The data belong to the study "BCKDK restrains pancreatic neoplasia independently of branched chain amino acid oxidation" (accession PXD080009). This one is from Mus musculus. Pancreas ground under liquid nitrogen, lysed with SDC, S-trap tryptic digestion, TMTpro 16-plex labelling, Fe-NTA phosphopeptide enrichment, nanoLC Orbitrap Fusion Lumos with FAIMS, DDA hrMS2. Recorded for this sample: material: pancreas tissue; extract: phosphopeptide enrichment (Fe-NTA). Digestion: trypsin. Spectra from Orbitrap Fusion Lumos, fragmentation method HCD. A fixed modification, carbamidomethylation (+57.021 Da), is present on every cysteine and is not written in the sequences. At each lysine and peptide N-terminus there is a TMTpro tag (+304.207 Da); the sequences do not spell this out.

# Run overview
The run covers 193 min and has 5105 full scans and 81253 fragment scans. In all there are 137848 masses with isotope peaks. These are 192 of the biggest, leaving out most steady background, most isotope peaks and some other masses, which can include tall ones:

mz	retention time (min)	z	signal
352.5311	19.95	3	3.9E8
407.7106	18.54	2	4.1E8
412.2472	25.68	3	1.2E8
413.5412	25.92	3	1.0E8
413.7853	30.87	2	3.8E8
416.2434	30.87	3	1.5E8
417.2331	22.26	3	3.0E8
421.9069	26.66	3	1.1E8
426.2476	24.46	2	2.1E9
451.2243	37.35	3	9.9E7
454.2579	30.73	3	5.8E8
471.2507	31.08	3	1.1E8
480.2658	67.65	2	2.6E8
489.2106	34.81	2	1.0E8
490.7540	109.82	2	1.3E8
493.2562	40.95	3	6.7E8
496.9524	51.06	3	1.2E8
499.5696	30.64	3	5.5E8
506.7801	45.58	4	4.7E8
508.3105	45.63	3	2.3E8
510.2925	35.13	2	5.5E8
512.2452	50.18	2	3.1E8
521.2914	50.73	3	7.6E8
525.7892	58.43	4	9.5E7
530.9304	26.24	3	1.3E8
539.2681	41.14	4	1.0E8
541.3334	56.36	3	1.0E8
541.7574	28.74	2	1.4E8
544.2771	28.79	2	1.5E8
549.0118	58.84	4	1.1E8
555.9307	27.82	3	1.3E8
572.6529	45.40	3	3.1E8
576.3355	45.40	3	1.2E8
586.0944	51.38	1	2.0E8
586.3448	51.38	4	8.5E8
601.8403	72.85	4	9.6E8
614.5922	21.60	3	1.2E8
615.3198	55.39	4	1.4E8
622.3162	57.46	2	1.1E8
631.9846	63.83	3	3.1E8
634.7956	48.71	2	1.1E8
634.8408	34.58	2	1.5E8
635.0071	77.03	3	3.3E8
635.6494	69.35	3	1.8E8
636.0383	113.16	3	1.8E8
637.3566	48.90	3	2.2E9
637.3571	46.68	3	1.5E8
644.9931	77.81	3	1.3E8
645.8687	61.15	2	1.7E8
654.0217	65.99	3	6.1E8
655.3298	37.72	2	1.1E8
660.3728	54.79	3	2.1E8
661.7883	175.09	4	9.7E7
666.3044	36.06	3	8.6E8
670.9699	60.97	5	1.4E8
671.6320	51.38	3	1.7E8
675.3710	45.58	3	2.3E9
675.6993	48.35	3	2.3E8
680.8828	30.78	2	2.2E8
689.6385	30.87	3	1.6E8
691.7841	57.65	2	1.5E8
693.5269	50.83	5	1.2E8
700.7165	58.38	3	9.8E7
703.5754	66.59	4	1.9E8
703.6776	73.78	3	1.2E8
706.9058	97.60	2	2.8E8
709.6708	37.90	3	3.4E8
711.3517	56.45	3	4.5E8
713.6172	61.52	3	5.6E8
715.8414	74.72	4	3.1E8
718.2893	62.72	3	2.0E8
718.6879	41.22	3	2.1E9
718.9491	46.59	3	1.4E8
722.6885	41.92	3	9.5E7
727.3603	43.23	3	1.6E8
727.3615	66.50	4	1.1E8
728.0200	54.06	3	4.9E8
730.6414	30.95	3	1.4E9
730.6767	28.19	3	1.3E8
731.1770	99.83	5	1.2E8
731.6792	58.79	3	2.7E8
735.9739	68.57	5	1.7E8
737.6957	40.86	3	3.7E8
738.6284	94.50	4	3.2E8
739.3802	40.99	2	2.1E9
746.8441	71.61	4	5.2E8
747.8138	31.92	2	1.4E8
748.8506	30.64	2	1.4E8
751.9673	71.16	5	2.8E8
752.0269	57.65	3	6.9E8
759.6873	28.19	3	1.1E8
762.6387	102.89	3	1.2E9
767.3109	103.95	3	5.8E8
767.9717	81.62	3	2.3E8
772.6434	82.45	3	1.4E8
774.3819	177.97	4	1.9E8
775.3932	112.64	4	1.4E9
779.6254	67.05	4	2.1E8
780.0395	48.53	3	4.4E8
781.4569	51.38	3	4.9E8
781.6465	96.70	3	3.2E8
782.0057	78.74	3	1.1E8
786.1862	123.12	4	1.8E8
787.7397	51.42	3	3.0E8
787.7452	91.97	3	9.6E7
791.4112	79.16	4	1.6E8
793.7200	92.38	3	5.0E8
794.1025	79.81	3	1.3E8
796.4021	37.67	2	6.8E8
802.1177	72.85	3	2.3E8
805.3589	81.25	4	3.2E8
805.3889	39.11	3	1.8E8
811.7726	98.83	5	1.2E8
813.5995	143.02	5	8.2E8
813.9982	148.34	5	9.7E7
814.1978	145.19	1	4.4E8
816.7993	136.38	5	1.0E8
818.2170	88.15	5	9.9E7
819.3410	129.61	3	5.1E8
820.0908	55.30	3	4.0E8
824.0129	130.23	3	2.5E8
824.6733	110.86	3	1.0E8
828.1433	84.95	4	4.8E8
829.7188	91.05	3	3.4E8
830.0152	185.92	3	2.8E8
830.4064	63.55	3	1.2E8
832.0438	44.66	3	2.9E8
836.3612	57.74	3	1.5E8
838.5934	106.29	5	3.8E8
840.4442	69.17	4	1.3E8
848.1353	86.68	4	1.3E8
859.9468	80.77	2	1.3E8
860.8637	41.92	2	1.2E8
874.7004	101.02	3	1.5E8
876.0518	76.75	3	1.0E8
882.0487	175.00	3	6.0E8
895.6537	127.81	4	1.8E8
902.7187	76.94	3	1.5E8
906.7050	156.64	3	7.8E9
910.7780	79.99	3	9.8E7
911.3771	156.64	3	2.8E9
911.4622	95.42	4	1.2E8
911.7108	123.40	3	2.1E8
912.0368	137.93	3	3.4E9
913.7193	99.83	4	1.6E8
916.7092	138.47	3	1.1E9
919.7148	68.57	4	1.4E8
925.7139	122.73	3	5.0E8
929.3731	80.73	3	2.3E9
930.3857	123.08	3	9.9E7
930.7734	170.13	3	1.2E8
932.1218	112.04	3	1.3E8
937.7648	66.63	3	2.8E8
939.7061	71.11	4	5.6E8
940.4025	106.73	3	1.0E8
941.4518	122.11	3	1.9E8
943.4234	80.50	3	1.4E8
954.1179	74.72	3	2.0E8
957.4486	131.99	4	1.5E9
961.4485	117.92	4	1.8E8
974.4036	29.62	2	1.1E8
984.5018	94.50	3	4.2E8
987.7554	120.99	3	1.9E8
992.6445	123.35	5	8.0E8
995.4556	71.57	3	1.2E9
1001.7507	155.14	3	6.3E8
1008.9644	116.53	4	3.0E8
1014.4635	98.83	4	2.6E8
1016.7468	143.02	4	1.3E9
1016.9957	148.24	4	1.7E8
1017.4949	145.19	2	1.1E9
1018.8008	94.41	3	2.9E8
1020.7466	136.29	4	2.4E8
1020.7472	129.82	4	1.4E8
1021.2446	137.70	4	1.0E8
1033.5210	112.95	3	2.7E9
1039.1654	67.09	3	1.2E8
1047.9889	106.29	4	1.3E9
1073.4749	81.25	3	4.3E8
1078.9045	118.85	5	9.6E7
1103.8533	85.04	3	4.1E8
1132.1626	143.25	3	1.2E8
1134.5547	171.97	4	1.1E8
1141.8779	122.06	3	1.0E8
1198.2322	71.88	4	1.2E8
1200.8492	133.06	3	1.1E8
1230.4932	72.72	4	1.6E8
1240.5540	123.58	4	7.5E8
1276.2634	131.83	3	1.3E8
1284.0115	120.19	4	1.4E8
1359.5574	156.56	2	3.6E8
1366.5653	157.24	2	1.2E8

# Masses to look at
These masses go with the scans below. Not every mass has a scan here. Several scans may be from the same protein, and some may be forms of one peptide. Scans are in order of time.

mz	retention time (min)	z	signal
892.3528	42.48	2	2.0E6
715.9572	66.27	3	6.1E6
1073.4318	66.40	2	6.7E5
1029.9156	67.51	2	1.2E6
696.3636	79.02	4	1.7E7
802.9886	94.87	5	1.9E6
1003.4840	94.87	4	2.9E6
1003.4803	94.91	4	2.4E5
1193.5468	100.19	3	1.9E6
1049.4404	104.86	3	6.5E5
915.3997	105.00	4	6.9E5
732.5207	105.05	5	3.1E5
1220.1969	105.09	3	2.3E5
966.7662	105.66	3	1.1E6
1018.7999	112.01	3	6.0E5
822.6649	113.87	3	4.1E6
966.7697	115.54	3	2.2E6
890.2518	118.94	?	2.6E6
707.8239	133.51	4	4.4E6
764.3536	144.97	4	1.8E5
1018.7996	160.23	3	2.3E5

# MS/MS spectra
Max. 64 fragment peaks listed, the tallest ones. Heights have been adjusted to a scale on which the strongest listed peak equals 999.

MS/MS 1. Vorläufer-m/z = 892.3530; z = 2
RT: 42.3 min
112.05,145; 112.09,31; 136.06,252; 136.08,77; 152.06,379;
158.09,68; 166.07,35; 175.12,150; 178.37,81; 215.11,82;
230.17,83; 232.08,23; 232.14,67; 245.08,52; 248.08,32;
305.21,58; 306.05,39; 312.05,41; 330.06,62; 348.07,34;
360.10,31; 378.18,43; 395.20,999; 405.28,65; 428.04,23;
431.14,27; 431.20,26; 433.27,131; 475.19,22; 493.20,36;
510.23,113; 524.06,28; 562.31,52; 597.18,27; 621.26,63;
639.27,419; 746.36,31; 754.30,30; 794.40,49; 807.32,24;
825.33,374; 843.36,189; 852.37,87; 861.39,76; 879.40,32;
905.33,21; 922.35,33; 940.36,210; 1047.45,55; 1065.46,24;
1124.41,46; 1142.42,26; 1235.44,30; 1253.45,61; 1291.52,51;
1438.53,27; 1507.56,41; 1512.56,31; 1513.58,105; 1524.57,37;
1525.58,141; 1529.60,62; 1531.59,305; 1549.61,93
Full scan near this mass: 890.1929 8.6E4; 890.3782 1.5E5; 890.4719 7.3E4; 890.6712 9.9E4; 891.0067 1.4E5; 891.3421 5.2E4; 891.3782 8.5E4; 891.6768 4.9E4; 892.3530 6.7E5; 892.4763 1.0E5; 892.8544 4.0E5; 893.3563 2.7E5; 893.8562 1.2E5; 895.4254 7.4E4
Rank 1: QES(+79.97)DDADEDYGR
Certainty: almost certain
Fragment matches:
175.12: y1 +R
232.14: y2 +G
395.20: y3 +Y
510.23: y4 +D
639.27: y5 +E
754.30: y6 +D
825.33: y7 +A
940.36: y8 +D
433.27: b1 +Q
562.31: b2 +E
158.09: y1-NH3
215.11: y2-NH3
378.18: y3-NH3
493.20: y4-NH3
621.26: y5-H2O
807.32: y7-H2O
922.35: y8-H2O
1124.41: y10-H3PO4
1253.45: y11-H3PO4
746.36: b4-H3PO4
861.39: b5-H3PO4
1047.45: b7-H3PO4
1291.52: b9-H3PO4
405.28: a1
843.36: prec-H3PO4++
245.08: DE internal
360.10: DED internal
431.14: DADE internal
112.09: imm R-NH3
136.08: imm Y
305.21: cleaved tag

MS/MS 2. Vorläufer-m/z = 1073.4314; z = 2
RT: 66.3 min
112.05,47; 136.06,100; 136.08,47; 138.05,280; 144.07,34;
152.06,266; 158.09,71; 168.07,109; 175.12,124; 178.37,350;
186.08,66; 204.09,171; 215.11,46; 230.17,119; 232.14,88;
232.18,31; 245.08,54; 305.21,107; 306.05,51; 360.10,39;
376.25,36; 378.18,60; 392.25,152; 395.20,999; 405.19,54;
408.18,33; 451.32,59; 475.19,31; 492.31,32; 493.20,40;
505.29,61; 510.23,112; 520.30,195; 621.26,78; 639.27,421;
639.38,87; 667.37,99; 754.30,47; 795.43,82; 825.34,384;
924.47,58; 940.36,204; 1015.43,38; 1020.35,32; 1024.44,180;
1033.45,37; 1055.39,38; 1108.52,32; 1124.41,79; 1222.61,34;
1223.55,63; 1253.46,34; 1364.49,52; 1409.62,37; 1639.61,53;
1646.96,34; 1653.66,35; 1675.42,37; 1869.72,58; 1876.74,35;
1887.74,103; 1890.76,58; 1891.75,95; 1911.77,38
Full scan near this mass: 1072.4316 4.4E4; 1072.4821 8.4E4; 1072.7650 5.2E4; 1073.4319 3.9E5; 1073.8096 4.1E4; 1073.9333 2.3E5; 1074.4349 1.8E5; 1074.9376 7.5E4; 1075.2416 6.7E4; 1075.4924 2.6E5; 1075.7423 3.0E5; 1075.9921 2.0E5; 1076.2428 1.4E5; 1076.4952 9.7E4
Relative to scan 1, this peptide measures about 362.16 Da heavier. Shared peaks include that scan's y1, y2, y3, y4, y5, y6, y7 and y8. Moved by the same mass: scan 1's b1 to 795.43 (b4 here), b2 to 924.47 (b5 here).
Rank 1: SQFQES(+79.97)DDADEDYGR
Certainty: almost certain
Fragment matches:
175.12: y1 +R
232.14: y2 +G
395.20: y3 +Y
510.23: y4 +D
639.27: y5 +E
754.30: y6 +D
825.34: y7 +A
940.36: y8 +D
1055.39: y9 +D
392.25: b1 +S
520.30: b2 +Q
667.37: b3 +F
795.43: b4 +Q
924.47: b5 +E
158.09: y1-NH3
215.11: y2-NH3
378.18: y3-NH3
493.20: y4-NH3
621.26: y5-H2O
1124.41: y10-H3PO4
1253.46: y11-H3PO4
1108.52: b7-H3PO4
1223.55: b8-H3PO4
1409.62: b10-H3PO4
492.31: a2
639.38: a3
1024.44: prec-H3PO4++
245.08: DE internal
360.10: DED internal
136.08: imm Y
305.21: cleaved tag

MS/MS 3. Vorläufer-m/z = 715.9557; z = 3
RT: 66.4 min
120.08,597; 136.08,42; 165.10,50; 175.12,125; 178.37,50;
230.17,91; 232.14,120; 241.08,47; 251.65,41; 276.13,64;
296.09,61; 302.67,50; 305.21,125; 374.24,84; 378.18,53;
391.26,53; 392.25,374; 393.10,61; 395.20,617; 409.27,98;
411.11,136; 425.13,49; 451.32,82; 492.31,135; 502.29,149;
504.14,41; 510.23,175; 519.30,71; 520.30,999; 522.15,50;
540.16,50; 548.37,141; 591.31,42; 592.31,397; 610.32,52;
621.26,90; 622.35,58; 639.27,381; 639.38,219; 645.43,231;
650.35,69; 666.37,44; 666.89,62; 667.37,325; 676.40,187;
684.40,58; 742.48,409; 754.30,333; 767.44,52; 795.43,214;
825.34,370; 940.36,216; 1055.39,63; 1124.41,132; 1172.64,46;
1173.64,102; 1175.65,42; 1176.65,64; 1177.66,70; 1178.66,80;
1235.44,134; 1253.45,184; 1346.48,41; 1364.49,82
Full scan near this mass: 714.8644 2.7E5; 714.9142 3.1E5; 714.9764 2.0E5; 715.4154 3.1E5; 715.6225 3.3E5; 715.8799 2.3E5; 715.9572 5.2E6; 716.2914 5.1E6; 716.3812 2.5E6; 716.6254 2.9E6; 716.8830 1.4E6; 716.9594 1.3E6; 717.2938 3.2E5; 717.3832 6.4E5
The same neutral mass as scan 2, at another charge and at about the same time. Shared peaks include that scan's y2, y3, y4, y5, y6, y7, y8 and y9.
Rank 1: SQFQES(+79.97)DDADEDYGR
Certainty: almost certain
Fragment matches:
175.12: y1 +R
232.14: y2 +G
395.20: y3 +Y
510.23: y4 +D
639.27: y5 +E
754.30: y6 +D
825.34: y7 +A
940.36: y8 +D
1055.39: y9 +D
392.25: b1 +S
520.30: b2 +Q
667.37: b3 +F
795.43: b4 +Q
378.18: y3-NH3
621.26: y5-H2O
1124.41: y10-H3PO4
1253.45: y11-H3PO4
502.29: b2-H2O
650.35: b3-NH3
492.31: a2
639.38: a3
767.44: a4
276.13: QF internal
120.08: imm F
136.08: imm Y
305.21: cleaved tag

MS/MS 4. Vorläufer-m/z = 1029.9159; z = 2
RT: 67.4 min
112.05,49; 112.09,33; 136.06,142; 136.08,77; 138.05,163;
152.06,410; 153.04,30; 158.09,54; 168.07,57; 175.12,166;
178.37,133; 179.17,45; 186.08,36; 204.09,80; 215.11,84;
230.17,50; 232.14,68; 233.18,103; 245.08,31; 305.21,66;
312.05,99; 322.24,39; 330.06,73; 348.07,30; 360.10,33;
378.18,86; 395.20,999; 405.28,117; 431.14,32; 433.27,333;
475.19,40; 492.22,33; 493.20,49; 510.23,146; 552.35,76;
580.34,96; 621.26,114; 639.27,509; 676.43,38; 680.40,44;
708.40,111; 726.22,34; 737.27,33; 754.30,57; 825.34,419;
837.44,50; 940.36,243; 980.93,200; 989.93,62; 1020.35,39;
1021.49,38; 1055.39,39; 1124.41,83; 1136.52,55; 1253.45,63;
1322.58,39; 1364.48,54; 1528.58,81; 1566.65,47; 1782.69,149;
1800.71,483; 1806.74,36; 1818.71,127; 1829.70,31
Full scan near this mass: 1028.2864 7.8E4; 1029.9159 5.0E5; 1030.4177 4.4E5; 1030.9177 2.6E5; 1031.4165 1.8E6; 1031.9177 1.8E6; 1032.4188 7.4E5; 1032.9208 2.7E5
Against scan 3, this peptide measures about 87.03 Da lighter. Shared peaks include that scan's y2, y3, y4, y5, y6, y7, y8 and y9. Shifted by that mass: that scan's b2 to 433.27 (b1 here), b3 to 580.34 (b2 here), b4 to 708.40 (b3 here).
Rank 1: QFQES(+79.97)DDADEDYGR
Certainty: almost certain
Fragment matches:
175.12: y1 +R
232.14: y2 +G
395.20: y3 +Y
510.23: y4 +D
639.27: y5 +E
754.30: y6 +D
825.34: y7 +A
940.36: y8 +D
1055.39: y9 +D
433.27: b1 +Q
580.34: b2 +F
708.40: b3 +Q
837.44: b4 +E
158.09: y1-NH3
215.11: y2-NH3
378.18: y3-NH3
492.22: y4-H2O
493.20: y4-NH3
621.26: y5-H2O
737.27: y6-NH3
1124.41: y10-H3PO4
1253.45: y11-H3PO4
1528.58: y13-H3PO4
1021.49: b6-H3PO4
1136.52: b7-H3PO4
1322.58: b9-H3PO4
1566.65: b11-H3PO4
405.28: a1
552.35: a2
680.40: a3
980.93: prec-H3PO4++
245.08: DE internal
360.10: DED internal
431.14: DADE internal
112.09: imm R-NH3
136.08: imm Y
305.21: cleaved tag

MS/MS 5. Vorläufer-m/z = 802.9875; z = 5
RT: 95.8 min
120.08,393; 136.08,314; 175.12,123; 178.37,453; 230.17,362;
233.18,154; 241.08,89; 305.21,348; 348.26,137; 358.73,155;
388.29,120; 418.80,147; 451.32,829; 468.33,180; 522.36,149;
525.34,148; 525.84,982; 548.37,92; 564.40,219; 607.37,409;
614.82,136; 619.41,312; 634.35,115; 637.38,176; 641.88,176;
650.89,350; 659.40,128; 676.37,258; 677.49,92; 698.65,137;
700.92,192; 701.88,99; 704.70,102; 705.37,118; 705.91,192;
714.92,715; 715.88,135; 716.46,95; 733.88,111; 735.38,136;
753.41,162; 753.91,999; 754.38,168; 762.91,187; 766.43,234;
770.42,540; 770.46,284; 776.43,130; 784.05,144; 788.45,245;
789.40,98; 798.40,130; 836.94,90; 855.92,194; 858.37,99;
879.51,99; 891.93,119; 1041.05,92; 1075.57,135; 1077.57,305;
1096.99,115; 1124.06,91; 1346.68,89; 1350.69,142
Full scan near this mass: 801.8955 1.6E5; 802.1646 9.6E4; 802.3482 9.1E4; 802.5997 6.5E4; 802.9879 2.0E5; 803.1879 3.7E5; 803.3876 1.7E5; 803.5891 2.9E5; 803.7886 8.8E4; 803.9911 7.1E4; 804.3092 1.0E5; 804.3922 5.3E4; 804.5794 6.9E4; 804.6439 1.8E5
Rank 1: KVVDYSQFQES(+79.97)DDADEDYGRDSGPPAK
Certainty: highly likely
Fragment matches:
451.32: y1 +K
522.36: y2 +A
619.41: y3 +P
716.46: y4 +P
358.73: y4++
676.37: y10++
733.88: y11++ +D
798.40: y12++ +E
855.92: y13++ +D
418.80: b2++ +KV
468.33: b3++ +V
525.84: b4++ +D
607.37: b5++ +Y
650.89: b6++ +S
714.92: b7++ +Q
788.45: b8++ +F
789.40: y12-H2O++
641.88: b6-H2O++
705.91: b7-H2O++
120.08: imm F
136.08: imm Y
305.21: cleaved tag

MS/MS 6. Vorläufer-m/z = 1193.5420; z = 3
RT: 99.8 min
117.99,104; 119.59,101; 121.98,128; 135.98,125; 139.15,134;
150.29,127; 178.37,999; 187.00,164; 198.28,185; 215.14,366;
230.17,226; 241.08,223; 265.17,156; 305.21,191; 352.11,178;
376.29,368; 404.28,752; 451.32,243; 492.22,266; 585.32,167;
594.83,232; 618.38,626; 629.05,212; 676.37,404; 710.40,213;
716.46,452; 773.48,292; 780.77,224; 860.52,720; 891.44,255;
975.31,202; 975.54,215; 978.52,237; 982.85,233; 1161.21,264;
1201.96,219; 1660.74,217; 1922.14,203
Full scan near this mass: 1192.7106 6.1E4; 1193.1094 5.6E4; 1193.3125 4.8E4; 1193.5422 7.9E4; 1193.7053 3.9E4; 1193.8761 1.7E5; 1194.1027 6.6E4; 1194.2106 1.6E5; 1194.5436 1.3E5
Relative to scan 5, this peptide measures about 432.30 Da lighter. The peaks in common include that scan's y1, y4 and y10++.
Rank 1: VVDYS(+79.97)QFQESDDADEDYGRDSGPPAK
Certainty: more likely than not
Alternatives: VVDYSQFQES(+79.97)DDADEDYGRDSGPPAK (less likely)
The peaks do not settle the modification site.
Fragment matches for the first candidate:
451.32: y1 +K
716.46: y4 +PPA
773.48: y5 +G
860.52: y6 +S
975.54: y7 +D
594.83: y9++ +GR
676.37: y10++ +Y
891.44: y14++
404.28: b1 +V
618.38: b3 +VD
978.52: b6-H3PO4
376.29: a1
492.22: DYGR internal
305.21: cleaved tag

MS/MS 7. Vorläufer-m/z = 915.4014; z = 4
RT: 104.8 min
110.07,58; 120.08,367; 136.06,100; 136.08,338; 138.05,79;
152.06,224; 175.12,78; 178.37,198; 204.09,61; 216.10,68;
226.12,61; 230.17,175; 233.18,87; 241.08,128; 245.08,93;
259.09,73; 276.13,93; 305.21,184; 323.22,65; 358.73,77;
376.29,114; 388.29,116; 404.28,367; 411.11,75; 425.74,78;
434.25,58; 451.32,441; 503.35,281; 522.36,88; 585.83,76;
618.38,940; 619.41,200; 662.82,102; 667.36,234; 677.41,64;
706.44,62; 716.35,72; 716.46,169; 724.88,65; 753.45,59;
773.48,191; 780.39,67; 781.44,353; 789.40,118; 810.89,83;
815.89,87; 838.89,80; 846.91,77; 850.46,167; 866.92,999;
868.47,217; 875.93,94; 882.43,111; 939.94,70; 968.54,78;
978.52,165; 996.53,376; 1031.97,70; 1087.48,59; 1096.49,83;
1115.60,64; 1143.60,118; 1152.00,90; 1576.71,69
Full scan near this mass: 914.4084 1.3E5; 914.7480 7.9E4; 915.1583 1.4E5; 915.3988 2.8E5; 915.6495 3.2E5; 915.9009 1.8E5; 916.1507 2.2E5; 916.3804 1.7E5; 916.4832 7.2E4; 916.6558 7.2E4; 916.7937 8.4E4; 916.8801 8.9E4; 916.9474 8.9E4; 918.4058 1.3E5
Against scan 5, the neutral mass is about 352.32 Da lighter. The peaks in common include that scan's y1, y2, y3, y4 and y4++.
Rank 1: VVDYSQFQES(+79.97)DDADEDYGRDS(+79.97)GPPAK
Certainty: almost certain
Fragment matches:
451.32: y1 +K
522.36: y2 +A
619.41: y3 +P
716.46: y4 +P
358.73: y4++
773.48: y5 +G
716.35: y10++
404.28: b1 +V
503.35: b2 +V
618.38: b3 +D
781.44: b4 +Y
868.47: b5 +S
996.53: b6 +Q
1143.60: b7 +F
585.83: y9-H3PO4++
667.36: y10-H3PO4++
724.88: y11-H3PO4++
789.40: y12-H3PO4++
846.91: y13-H3PO4++
882.43: y14-H3PO4++
939.94: y15-H3PO4++
850.46: b5-H2O
978.52: b6-H2O
376.29: a1
753.45: a4
968.54: a6
1115.60: a7
216.10: SQ internal
245.08: DE internal
276.13: QF internal
120.08: imm F
136.08: imm Y
305.21: cleaved tag

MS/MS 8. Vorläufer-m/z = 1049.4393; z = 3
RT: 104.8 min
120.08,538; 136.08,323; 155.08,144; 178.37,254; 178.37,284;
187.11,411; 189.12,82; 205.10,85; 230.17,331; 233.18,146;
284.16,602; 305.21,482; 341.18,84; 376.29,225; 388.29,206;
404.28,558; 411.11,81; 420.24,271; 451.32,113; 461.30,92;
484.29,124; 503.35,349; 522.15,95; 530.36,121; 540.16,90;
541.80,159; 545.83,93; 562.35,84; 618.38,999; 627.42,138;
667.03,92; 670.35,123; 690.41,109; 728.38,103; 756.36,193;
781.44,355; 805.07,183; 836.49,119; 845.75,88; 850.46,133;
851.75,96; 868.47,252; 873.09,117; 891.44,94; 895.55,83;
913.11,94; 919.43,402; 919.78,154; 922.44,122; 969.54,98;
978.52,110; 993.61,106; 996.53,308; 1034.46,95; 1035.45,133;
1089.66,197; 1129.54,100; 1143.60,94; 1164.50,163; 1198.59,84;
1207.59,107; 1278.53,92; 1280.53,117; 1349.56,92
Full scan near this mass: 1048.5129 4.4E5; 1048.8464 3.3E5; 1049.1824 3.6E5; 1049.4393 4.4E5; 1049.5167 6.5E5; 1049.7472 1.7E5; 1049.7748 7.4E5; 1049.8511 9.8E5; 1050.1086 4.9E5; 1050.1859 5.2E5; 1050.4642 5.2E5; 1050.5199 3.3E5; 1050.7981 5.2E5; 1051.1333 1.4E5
Compared with scan 7, the neutral mass is about 512.28 Da lighter. Shared peaks include scan 7's b1, b2, b3, b4, b5, b6 and b7.
Rank 1: VVDYSQFQES(+79.97)DDADEDYGRDSGPPA
Certainty: almost certain
Fragment matches:
187.11: y2 +PA
284.16: y3 +P
341.18: y4 +G
756.36: y8
919.43: y9 +Y
1034.46: y10 +D
1278.53: y12 +DE
1349.56: y13 +A
404.28: b1 +V
503.35: b2 +V
618.38: b3 +D
781.44: b4 +Y
868.47: b5 +S
996.53: b6 +Q
1143.60: b7 +F
850.46: b5-H2O
978.52: b6-H2O
376.29: a1
155.08: GP internal
120.08: imm F
136.08: imm Y
305.21: cleaved tag

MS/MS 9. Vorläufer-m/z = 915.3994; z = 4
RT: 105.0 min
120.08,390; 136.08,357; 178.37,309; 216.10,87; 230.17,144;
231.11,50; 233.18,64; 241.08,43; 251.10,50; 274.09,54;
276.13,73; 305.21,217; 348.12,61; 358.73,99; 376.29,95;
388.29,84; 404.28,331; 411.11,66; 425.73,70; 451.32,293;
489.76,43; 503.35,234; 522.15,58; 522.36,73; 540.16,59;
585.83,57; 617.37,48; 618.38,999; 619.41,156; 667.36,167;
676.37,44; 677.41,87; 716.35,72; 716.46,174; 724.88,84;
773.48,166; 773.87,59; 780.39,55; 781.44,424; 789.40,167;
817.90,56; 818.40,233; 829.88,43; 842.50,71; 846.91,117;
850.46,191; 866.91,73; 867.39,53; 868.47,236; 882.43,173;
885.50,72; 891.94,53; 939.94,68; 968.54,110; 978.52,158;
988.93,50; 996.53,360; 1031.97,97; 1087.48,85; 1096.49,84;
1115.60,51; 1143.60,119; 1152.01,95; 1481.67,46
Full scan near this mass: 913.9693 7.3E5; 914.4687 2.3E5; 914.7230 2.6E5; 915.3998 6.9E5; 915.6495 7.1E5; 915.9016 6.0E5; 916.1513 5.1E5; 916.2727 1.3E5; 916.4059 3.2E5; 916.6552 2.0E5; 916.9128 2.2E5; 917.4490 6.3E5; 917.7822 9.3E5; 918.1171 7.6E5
Same precursor as scan 7 and at about the same time. Recurring here: scan 7's b7, y1, y2, y3, y4, y4++, y5 and y10++.
Rank 1: VVDYSQFQES(+79.97)DDADEDYGRDS(+79.97)GPPAK
Certainty: almost certain
Fragment matches:
451.32: y1 +K
522.36: y2 +A
619.41: y3 +P
716.46: y4 +P
358.73: y4++
773.48: y5 +G
716.35: y10++
773.87: y11++ +D
988.93: y15++
404.28: b1 +V
503.35: b2 +V
618.38: b3 +D
781.44: b4 +Y
868.47: b5 +S
996.53: b6 +Q
1143.60: b7 +F
842.50: y6-H3PO4
585.83: y9-H3PO4++
667.36: y10-H3PO4++
724.88: y11-H3PO4++
789.40: y12-H3PO4++
829.88: y12-NH3++
846.91: y13-H3PO4++
882.43: y14-H3PO4++
939.94: y15-H3PO4++
850.46: b5-H2O
978.52: b6-H2O
376.29: a1
968.54: a6
1115.60: a7
216.10: SQ internal
251.10: YS internal
276.13: QF internal
120.08: imm F
136.08: imm Y
305.21: cleaved tag

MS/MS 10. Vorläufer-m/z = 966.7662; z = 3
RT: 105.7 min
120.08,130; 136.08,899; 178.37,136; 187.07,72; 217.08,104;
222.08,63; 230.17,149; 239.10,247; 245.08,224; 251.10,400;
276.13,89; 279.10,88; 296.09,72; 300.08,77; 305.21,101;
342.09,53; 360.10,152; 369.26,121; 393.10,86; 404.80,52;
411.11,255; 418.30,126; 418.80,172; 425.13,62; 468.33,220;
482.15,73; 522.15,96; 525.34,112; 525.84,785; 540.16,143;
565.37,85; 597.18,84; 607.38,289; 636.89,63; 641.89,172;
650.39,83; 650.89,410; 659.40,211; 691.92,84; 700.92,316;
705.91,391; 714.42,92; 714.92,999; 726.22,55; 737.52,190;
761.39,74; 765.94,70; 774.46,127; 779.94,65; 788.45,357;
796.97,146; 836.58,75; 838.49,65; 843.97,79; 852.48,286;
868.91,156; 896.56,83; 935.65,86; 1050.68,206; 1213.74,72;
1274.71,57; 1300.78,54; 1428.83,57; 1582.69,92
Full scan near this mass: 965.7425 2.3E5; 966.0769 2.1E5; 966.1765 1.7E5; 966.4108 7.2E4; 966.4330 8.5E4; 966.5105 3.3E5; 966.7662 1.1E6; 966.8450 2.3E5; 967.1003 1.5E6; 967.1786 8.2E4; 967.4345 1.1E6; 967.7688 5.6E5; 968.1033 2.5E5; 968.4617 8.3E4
Compared with scan 5, the neutral mass is about 1112.62 Da lighter. Recurring here: scan 5's b2++, b3++, b4++, b5++, b6++, b7++ and b8++.
Rank 1: KVVDYSQFQES(+79.97)DDADEDYG
Certainty: almost certain
Fragment matches:
239.10: y2 +YG
737.52: b1 +K
369.26: b1++
836.58: b2 +V
418.80: b2++
935.65: b3 +V
468.33: b3++
1050.68: b4 +D
525.84: b4++
1213.74: b5 +Y
607.38: b5++
1300.78: b6 +S
650.89: b6++
1428.83: b7 +Q
714.92: b7++
788.45: b8++ +F
852.48: b9++ +Q
641.89: b6-H2O++
705.91: b7-H2O++
779.94: b8-NH3++
843.97: b9-NH3++
187.07: DA internal
217.08: DE-CO internal
245.08: DE internal
251.10: YS internal
276.13: QF internal
279.10: DY internal
342.09: DED-H2O internal
360.10: DED internal
120.08: imm F
136.08: imm Y
305.21: cleaved tag

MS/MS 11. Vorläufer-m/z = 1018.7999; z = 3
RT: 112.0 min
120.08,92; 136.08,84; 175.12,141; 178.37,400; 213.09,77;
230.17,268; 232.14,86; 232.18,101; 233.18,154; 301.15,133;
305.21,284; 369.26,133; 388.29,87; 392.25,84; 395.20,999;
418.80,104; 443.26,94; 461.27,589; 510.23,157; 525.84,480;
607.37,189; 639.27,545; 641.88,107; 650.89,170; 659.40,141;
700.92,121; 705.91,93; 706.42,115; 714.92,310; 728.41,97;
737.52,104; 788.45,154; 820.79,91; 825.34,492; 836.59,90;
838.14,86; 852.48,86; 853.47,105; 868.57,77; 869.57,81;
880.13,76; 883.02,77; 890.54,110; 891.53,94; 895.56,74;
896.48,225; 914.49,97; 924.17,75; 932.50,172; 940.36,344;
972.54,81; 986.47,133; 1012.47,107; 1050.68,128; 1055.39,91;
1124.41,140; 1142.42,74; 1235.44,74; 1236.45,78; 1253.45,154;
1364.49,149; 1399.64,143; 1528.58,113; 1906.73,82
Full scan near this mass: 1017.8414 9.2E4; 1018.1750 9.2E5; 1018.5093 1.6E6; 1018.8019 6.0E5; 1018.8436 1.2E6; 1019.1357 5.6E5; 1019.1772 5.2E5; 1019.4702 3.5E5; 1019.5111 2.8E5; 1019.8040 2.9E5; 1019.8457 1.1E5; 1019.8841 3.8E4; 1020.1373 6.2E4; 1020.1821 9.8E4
Against scan 10, the neutral mass is about 156.10 Da heavier. The peaks in common include scan 10's b2++, b4, b4++, b5++, b6++, b7++, b8++ and b9++. Shifted by that mass: that scan's y2 to 395.20 (y3 here).
Rank 1: KVVDYSQFQES(+79.97)DDADEDYGR
Certainty: almost certain
Fragment matches:
175.12: y1 +R
232.14: y2 +G
395.20: y3 +Y
510.23: y4 +D
639.27: y5 +E
825.34: y7 +AD
940.36: y8 +D
1055.39: y9 +D
737.52: b1 +K
369.26: b1++
836.59: b2 +V
418.80: b2++
1050.68: b4 +VD
525.84: b4++
607.37: b5++ +Y
650.89: b6++ +S
714.92: b7++ +Q
788.45: b8++ +F
852.48: b9++ +Q
1124.41: y10-H3PO4
1253.45: y11-H3PO4
1528.58: y13-H3PO4
1906.73: y16-H3PO4
641.88: b6-H2O++
705.91: b7-H2O++
120.08: imm F
136.08: imm Y
305.21: cleaved tag
706.42: b7-H2O++ iso1

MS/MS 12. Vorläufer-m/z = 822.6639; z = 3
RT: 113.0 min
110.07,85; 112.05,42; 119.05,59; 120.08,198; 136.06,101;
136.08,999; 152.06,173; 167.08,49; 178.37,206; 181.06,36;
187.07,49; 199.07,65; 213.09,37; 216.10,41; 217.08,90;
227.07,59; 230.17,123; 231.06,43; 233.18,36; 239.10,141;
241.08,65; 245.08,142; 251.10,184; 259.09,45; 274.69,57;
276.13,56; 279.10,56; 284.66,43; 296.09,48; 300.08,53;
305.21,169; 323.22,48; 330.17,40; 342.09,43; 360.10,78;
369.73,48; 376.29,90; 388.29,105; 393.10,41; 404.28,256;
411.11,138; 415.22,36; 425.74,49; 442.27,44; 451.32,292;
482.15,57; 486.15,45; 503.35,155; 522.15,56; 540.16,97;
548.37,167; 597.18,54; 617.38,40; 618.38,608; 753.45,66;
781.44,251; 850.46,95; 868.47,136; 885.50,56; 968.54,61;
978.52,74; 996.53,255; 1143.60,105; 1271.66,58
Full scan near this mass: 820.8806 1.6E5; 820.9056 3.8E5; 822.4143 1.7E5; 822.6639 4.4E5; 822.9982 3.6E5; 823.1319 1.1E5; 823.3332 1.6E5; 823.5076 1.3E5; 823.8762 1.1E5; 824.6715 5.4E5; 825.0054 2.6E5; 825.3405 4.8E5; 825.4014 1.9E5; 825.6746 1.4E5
Against scan 10, this peptide measures about 432.31 Da lighter. Recurring here: scan 10's y2. Shifted by that mass: that scan's b2 to 404.28 (b1 here), b3 to 503.35 (b2 here), b4 to 618.38 (b3 here), b5 to 781.44 (b4 here), b6 to 868.47 (b5 here).
Rank 1: VVDYSQFQES(+79.97)DDADEDYG
Certainty: almost certain
Fragment matches:
239.10: y2 +YG
404.28: b1 +V
503.35: b2 +V
618.38: b3 +D
781.44: b4 +Y
868.47: b5 +S
996.53: b6 +Q
1143.60: b7 +F
1271.66: b8 +Q
850.46: b5-H2O
978.52: b6-H2O
376.29: a1
753.45: a4
968.54: a6
187.07: DA internal
216.10: SQ internal
217.08: DE-CO internal
227.07: DE-H2O internal
231.06: DD internal
245.08: DE internal
251.10: YS internal
276.13: QF internal
279.10: DY internal
342.09: DED-H2O internal
360.10: DED internal
120.08: imm F
136.08: imm Y
305.21: cleaved tag

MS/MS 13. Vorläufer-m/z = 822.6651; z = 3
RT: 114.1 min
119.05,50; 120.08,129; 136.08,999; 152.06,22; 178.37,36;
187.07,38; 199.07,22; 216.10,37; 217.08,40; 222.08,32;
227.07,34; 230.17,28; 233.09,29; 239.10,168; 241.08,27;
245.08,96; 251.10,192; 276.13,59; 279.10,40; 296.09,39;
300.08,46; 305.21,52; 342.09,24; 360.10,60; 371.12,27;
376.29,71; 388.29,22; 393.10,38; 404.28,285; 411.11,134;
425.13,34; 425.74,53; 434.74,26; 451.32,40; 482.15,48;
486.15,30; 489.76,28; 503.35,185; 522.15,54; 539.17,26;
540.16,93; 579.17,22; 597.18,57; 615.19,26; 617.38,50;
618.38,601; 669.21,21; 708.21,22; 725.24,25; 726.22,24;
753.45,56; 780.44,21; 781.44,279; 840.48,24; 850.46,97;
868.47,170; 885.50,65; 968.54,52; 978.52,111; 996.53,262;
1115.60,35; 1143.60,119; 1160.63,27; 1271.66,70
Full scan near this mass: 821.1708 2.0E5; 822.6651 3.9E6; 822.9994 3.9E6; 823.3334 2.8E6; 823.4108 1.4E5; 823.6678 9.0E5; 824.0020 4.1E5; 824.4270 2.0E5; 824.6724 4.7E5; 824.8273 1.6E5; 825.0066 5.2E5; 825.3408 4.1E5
The same precursor as scan 12. Recurring here: that scan's b2, b3, b4, b5, b6, b7, b8 and y2.
Rank 1: VVDYSQFQES(+79.97)DDADEDYG
Certainty: almost certain
Fragment matches:
239.10: y2 +YG
404.28: b1 +V
503.35: b2 +V
618.38: b3 +D
781.44: b4 +Y
868.47: b5 +S
996.53: b6 +Q
1143.60: b7 +F
1271.66: b8 +Q
850.46: b5-H2O
978.52: b6-H2O
376.29: a1
753.45: a4
840.48: a5
968.54: a6
1115.60: a7
187.07: DA internal
216.10: SQ internal
217.08: DE-CO internal
227.07: DE-H2O internal
233.09: YS-H2O internal
245.08: DE internal
251.10: YS internal
276.13: QF internal
279.10: DY internal
342.09: DED-H2O internal
360.10: DED internal
120.08: imm F
136.08: imm Y
305.21: cleaved tag

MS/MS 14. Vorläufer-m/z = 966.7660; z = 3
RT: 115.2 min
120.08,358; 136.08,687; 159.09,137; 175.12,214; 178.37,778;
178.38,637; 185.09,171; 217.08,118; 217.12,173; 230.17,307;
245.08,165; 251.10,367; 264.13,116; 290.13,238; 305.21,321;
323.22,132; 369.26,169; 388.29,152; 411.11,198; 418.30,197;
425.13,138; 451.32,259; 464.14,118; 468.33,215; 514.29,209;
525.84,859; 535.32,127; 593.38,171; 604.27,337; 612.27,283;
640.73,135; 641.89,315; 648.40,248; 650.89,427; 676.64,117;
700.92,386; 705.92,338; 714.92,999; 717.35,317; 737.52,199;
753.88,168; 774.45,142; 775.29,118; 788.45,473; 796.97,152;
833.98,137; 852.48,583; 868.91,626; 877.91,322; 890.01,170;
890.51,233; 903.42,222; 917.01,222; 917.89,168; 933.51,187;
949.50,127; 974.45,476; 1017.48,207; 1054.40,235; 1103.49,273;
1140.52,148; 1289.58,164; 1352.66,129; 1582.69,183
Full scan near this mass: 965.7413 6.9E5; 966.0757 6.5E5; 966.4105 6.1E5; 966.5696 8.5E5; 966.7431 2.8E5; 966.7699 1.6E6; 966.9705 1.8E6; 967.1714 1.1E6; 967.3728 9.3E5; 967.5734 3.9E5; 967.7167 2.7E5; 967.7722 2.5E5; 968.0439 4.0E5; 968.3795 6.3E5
The same precursor as scan 10, but 10 min later. A modification may sit on another residue here, which would move the fragments between the two sites. Recurring here: scan 10's b1, b1++, b3++, b4++, b6++, b7++, b8++ and b9++.
Rank 1: KVVDYSQFQESDDADEDY(+79.97)G
Certainty: about even
Alternatives: KVVDYSQFQES(+79.97)DDADEDYG (less likely)
The peaks do not settle the modification site.
Fragment matches for the first candidate:
737.52: b1 +K
369.26: b1++
468.33: b3++ +VV
525.84: b4++ +D
650.89: b6++ +YS
714.92: b7++ +Q
788.45: b8++ +F
852.48: b9++ +Q
917.01: b10++ +E
641.89: b6-H2O++
705.92: b7-H2O++
120.08: imm F
136.08: imm Y
305.21: cleaved tag

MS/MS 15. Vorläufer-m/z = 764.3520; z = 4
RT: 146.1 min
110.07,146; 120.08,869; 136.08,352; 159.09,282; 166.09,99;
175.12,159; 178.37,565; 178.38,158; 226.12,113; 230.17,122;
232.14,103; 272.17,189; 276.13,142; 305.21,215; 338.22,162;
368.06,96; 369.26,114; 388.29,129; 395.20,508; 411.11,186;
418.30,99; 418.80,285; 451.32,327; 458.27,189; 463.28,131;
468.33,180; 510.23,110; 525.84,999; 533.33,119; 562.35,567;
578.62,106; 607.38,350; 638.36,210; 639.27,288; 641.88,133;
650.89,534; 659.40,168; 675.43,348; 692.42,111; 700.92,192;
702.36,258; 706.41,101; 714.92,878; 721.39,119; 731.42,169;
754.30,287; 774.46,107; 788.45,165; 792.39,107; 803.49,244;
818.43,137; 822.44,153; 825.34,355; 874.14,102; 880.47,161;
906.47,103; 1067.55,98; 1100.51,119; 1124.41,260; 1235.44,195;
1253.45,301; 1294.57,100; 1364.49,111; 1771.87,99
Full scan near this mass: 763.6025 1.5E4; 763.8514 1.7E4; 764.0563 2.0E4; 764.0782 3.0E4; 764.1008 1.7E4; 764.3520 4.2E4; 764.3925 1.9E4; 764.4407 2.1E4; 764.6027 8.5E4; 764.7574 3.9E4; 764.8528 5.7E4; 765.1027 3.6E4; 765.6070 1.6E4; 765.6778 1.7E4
Same neutral mass as scan 11, at another charge, but 34 min later. The peaks in common include that scan's b7++, b8++, y1, y2, y3, y4, y5 and y7.
Rank 1: KVVDYSQFQES(+79.97)DDADEDYGR
Certainty: almost certain
Fragment matches:
175.12: y1 +R
232.14: y2 +G
395.20: y3 +Y
510.23: y4 +D
639.27: y5 +E
754.30: y6 +D
825.34: y7 +A
369.26: b1++ +K
418.80: b2++ +V
468.33: b3++ +V
525.84: b4++ +D
607.38: b5++ +Y
650.89: b6++ +S
714.92: b7++ +Q
788.45: b8++ +F
1124.41: y10-H3PO4
1253.45: y11-H3PO4
641.88: b6-H2O++
706.41: b7-NH3++
276.13: QF internal
120.08: imm F
136.08: imm Y
305.21: cleaved tag

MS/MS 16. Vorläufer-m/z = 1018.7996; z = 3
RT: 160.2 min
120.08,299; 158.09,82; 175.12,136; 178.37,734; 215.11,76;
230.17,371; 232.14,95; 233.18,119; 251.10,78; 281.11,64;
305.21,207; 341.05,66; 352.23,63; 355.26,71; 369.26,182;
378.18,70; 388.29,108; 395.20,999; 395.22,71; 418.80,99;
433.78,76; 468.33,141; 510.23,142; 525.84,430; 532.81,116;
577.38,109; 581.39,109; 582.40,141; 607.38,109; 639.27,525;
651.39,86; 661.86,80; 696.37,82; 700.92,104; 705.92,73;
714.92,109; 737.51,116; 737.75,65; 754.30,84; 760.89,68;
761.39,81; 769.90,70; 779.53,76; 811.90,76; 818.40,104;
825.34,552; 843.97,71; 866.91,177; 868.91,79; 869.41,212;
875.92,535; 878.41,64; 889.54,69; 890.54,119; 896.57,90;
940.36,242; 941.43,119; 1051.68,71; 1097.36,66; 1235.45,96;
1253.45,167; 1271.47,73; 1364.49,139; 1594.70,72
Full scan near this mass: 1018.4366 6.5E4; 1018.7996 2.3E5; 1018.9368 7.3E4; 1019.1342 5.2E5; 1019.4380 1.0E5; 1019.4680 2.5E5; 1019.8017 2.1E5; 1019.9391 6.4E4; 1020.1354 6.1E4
Same precursor as scan 11, but 48 min later. A modification may sit on another residue here, which would move the fragments between the two sites. The peaks in common include scan 11's b5++, y1, y2, y3, y4, y5, y7 and y8.
Rank 1: KVVDYS(+79.97)QFQESDDADEDYGR
Certainty: more likely than not
Alternatives: KVVDYSQFQES(+79.97)DDADEDYGR (less likely)
The peaks do not settle the modification site.
Fragment matches for the first candidate:
175.12: y1 +R
232.14: y2 +G
395.20: y3 +Y
510.23: y4 +D
639.27: y5 +E
754.30: y6 +D
825.34: y7 +A
940.36: y8 +D
1271.47: y11 +ESD
737.51: b1 +K
369.26: b1++
418.80: b2++ +V
468.33: b3++ +V
525.84: b4++ +D
607.38: b5++ +Y
158.09: y1-NH3
215.11: y2-NH3
378.18: y3-NH3
1253.45: y11-H2O
705.92: b7-H3PO4++
120.08: imm F
305.21: cleaved tag

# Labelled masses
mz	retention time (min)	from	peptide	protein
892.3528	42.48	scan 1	QES(+79.97)DDADEDYGR	Nucks1
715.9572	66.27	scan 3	SQFQES(+79.97)DDADEDYGR	Nucks1
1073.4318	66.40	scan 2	SQFQES(+79.97)DDADEDYGR	Nucks1
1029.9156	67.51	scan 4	QFQES(+79.97)DDADEDYGR	Nucks1
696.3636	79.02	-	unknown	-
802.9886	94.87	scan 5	KVVDYSQFQES(+79.97)DDADEDYGRDSGPPAK	Nucks1
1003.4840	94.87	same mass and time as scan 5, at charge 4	KVVDYSQFQES(+79.97)DDADEDYGRDSGPPAK	Nucks1
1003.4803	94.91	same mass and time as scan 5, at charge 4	KVVDYSQFQES(+79.97)DDADEDYGRDSGPPAK	Nucks1
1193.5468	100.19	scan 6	VVDYS(+79.97)QFQESDDADEDYGRDSGPPAK (site uncertain)	Nucks1
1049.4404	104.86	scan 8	VVDYSQFQES(+79.97)DDADEDYGRDSGPPA	Nucks1
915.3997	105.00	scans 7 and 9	VVDYSQFQES(+79.97)DDADEDYGRDS(+79.97)GPPAK	Nucks1
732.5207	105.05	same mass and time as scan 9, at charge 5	VVDYSQFQES(+79.97)DDADEDYGRDS(+79.97)GPPAK	Nucks1
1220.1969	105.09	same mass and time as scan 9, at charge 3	VVDYSQFQES(+79.97)DDADEDYGRDS(+79.97)GPPAK	Nucks1
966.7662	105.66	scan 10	KVVDYSQFQES(+79.97)DDADEDYG	Nucks1
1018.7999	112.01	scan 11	KVVDYSQFQES(+79.97)DDADEDYGR	Nucks1
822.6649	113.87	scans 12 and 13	VVDYSQFQES(+79.97)DDADEDYG	Nucks1
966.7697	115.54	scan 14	KVVDYSQFQESDDADEDY(+79.97)G (uncertain)	Nucks1, if the peptide is right
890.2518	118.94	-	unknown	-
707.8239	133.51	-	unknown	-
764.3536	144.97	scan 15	KVVDYSQFQES(+79.97)DDADEDYGR	Nucks1
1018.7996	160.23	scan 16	KVVDYS(+79.97)QFQESDDADEDYGR (site uncertain)	Nucks1

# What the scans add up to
- Scans 1, 2, 3, 4, 5, 6, 7, 8, 9, 10, 11, 12, 13, 15 and 16: 9 peptides of Nuclear ubiquitous casein and cyclin-dependent kinase substrate 1 (Nucks1, Q80XU3). These scans cover residues 9-35 of its 234 residues. Scan 14 may belong here too.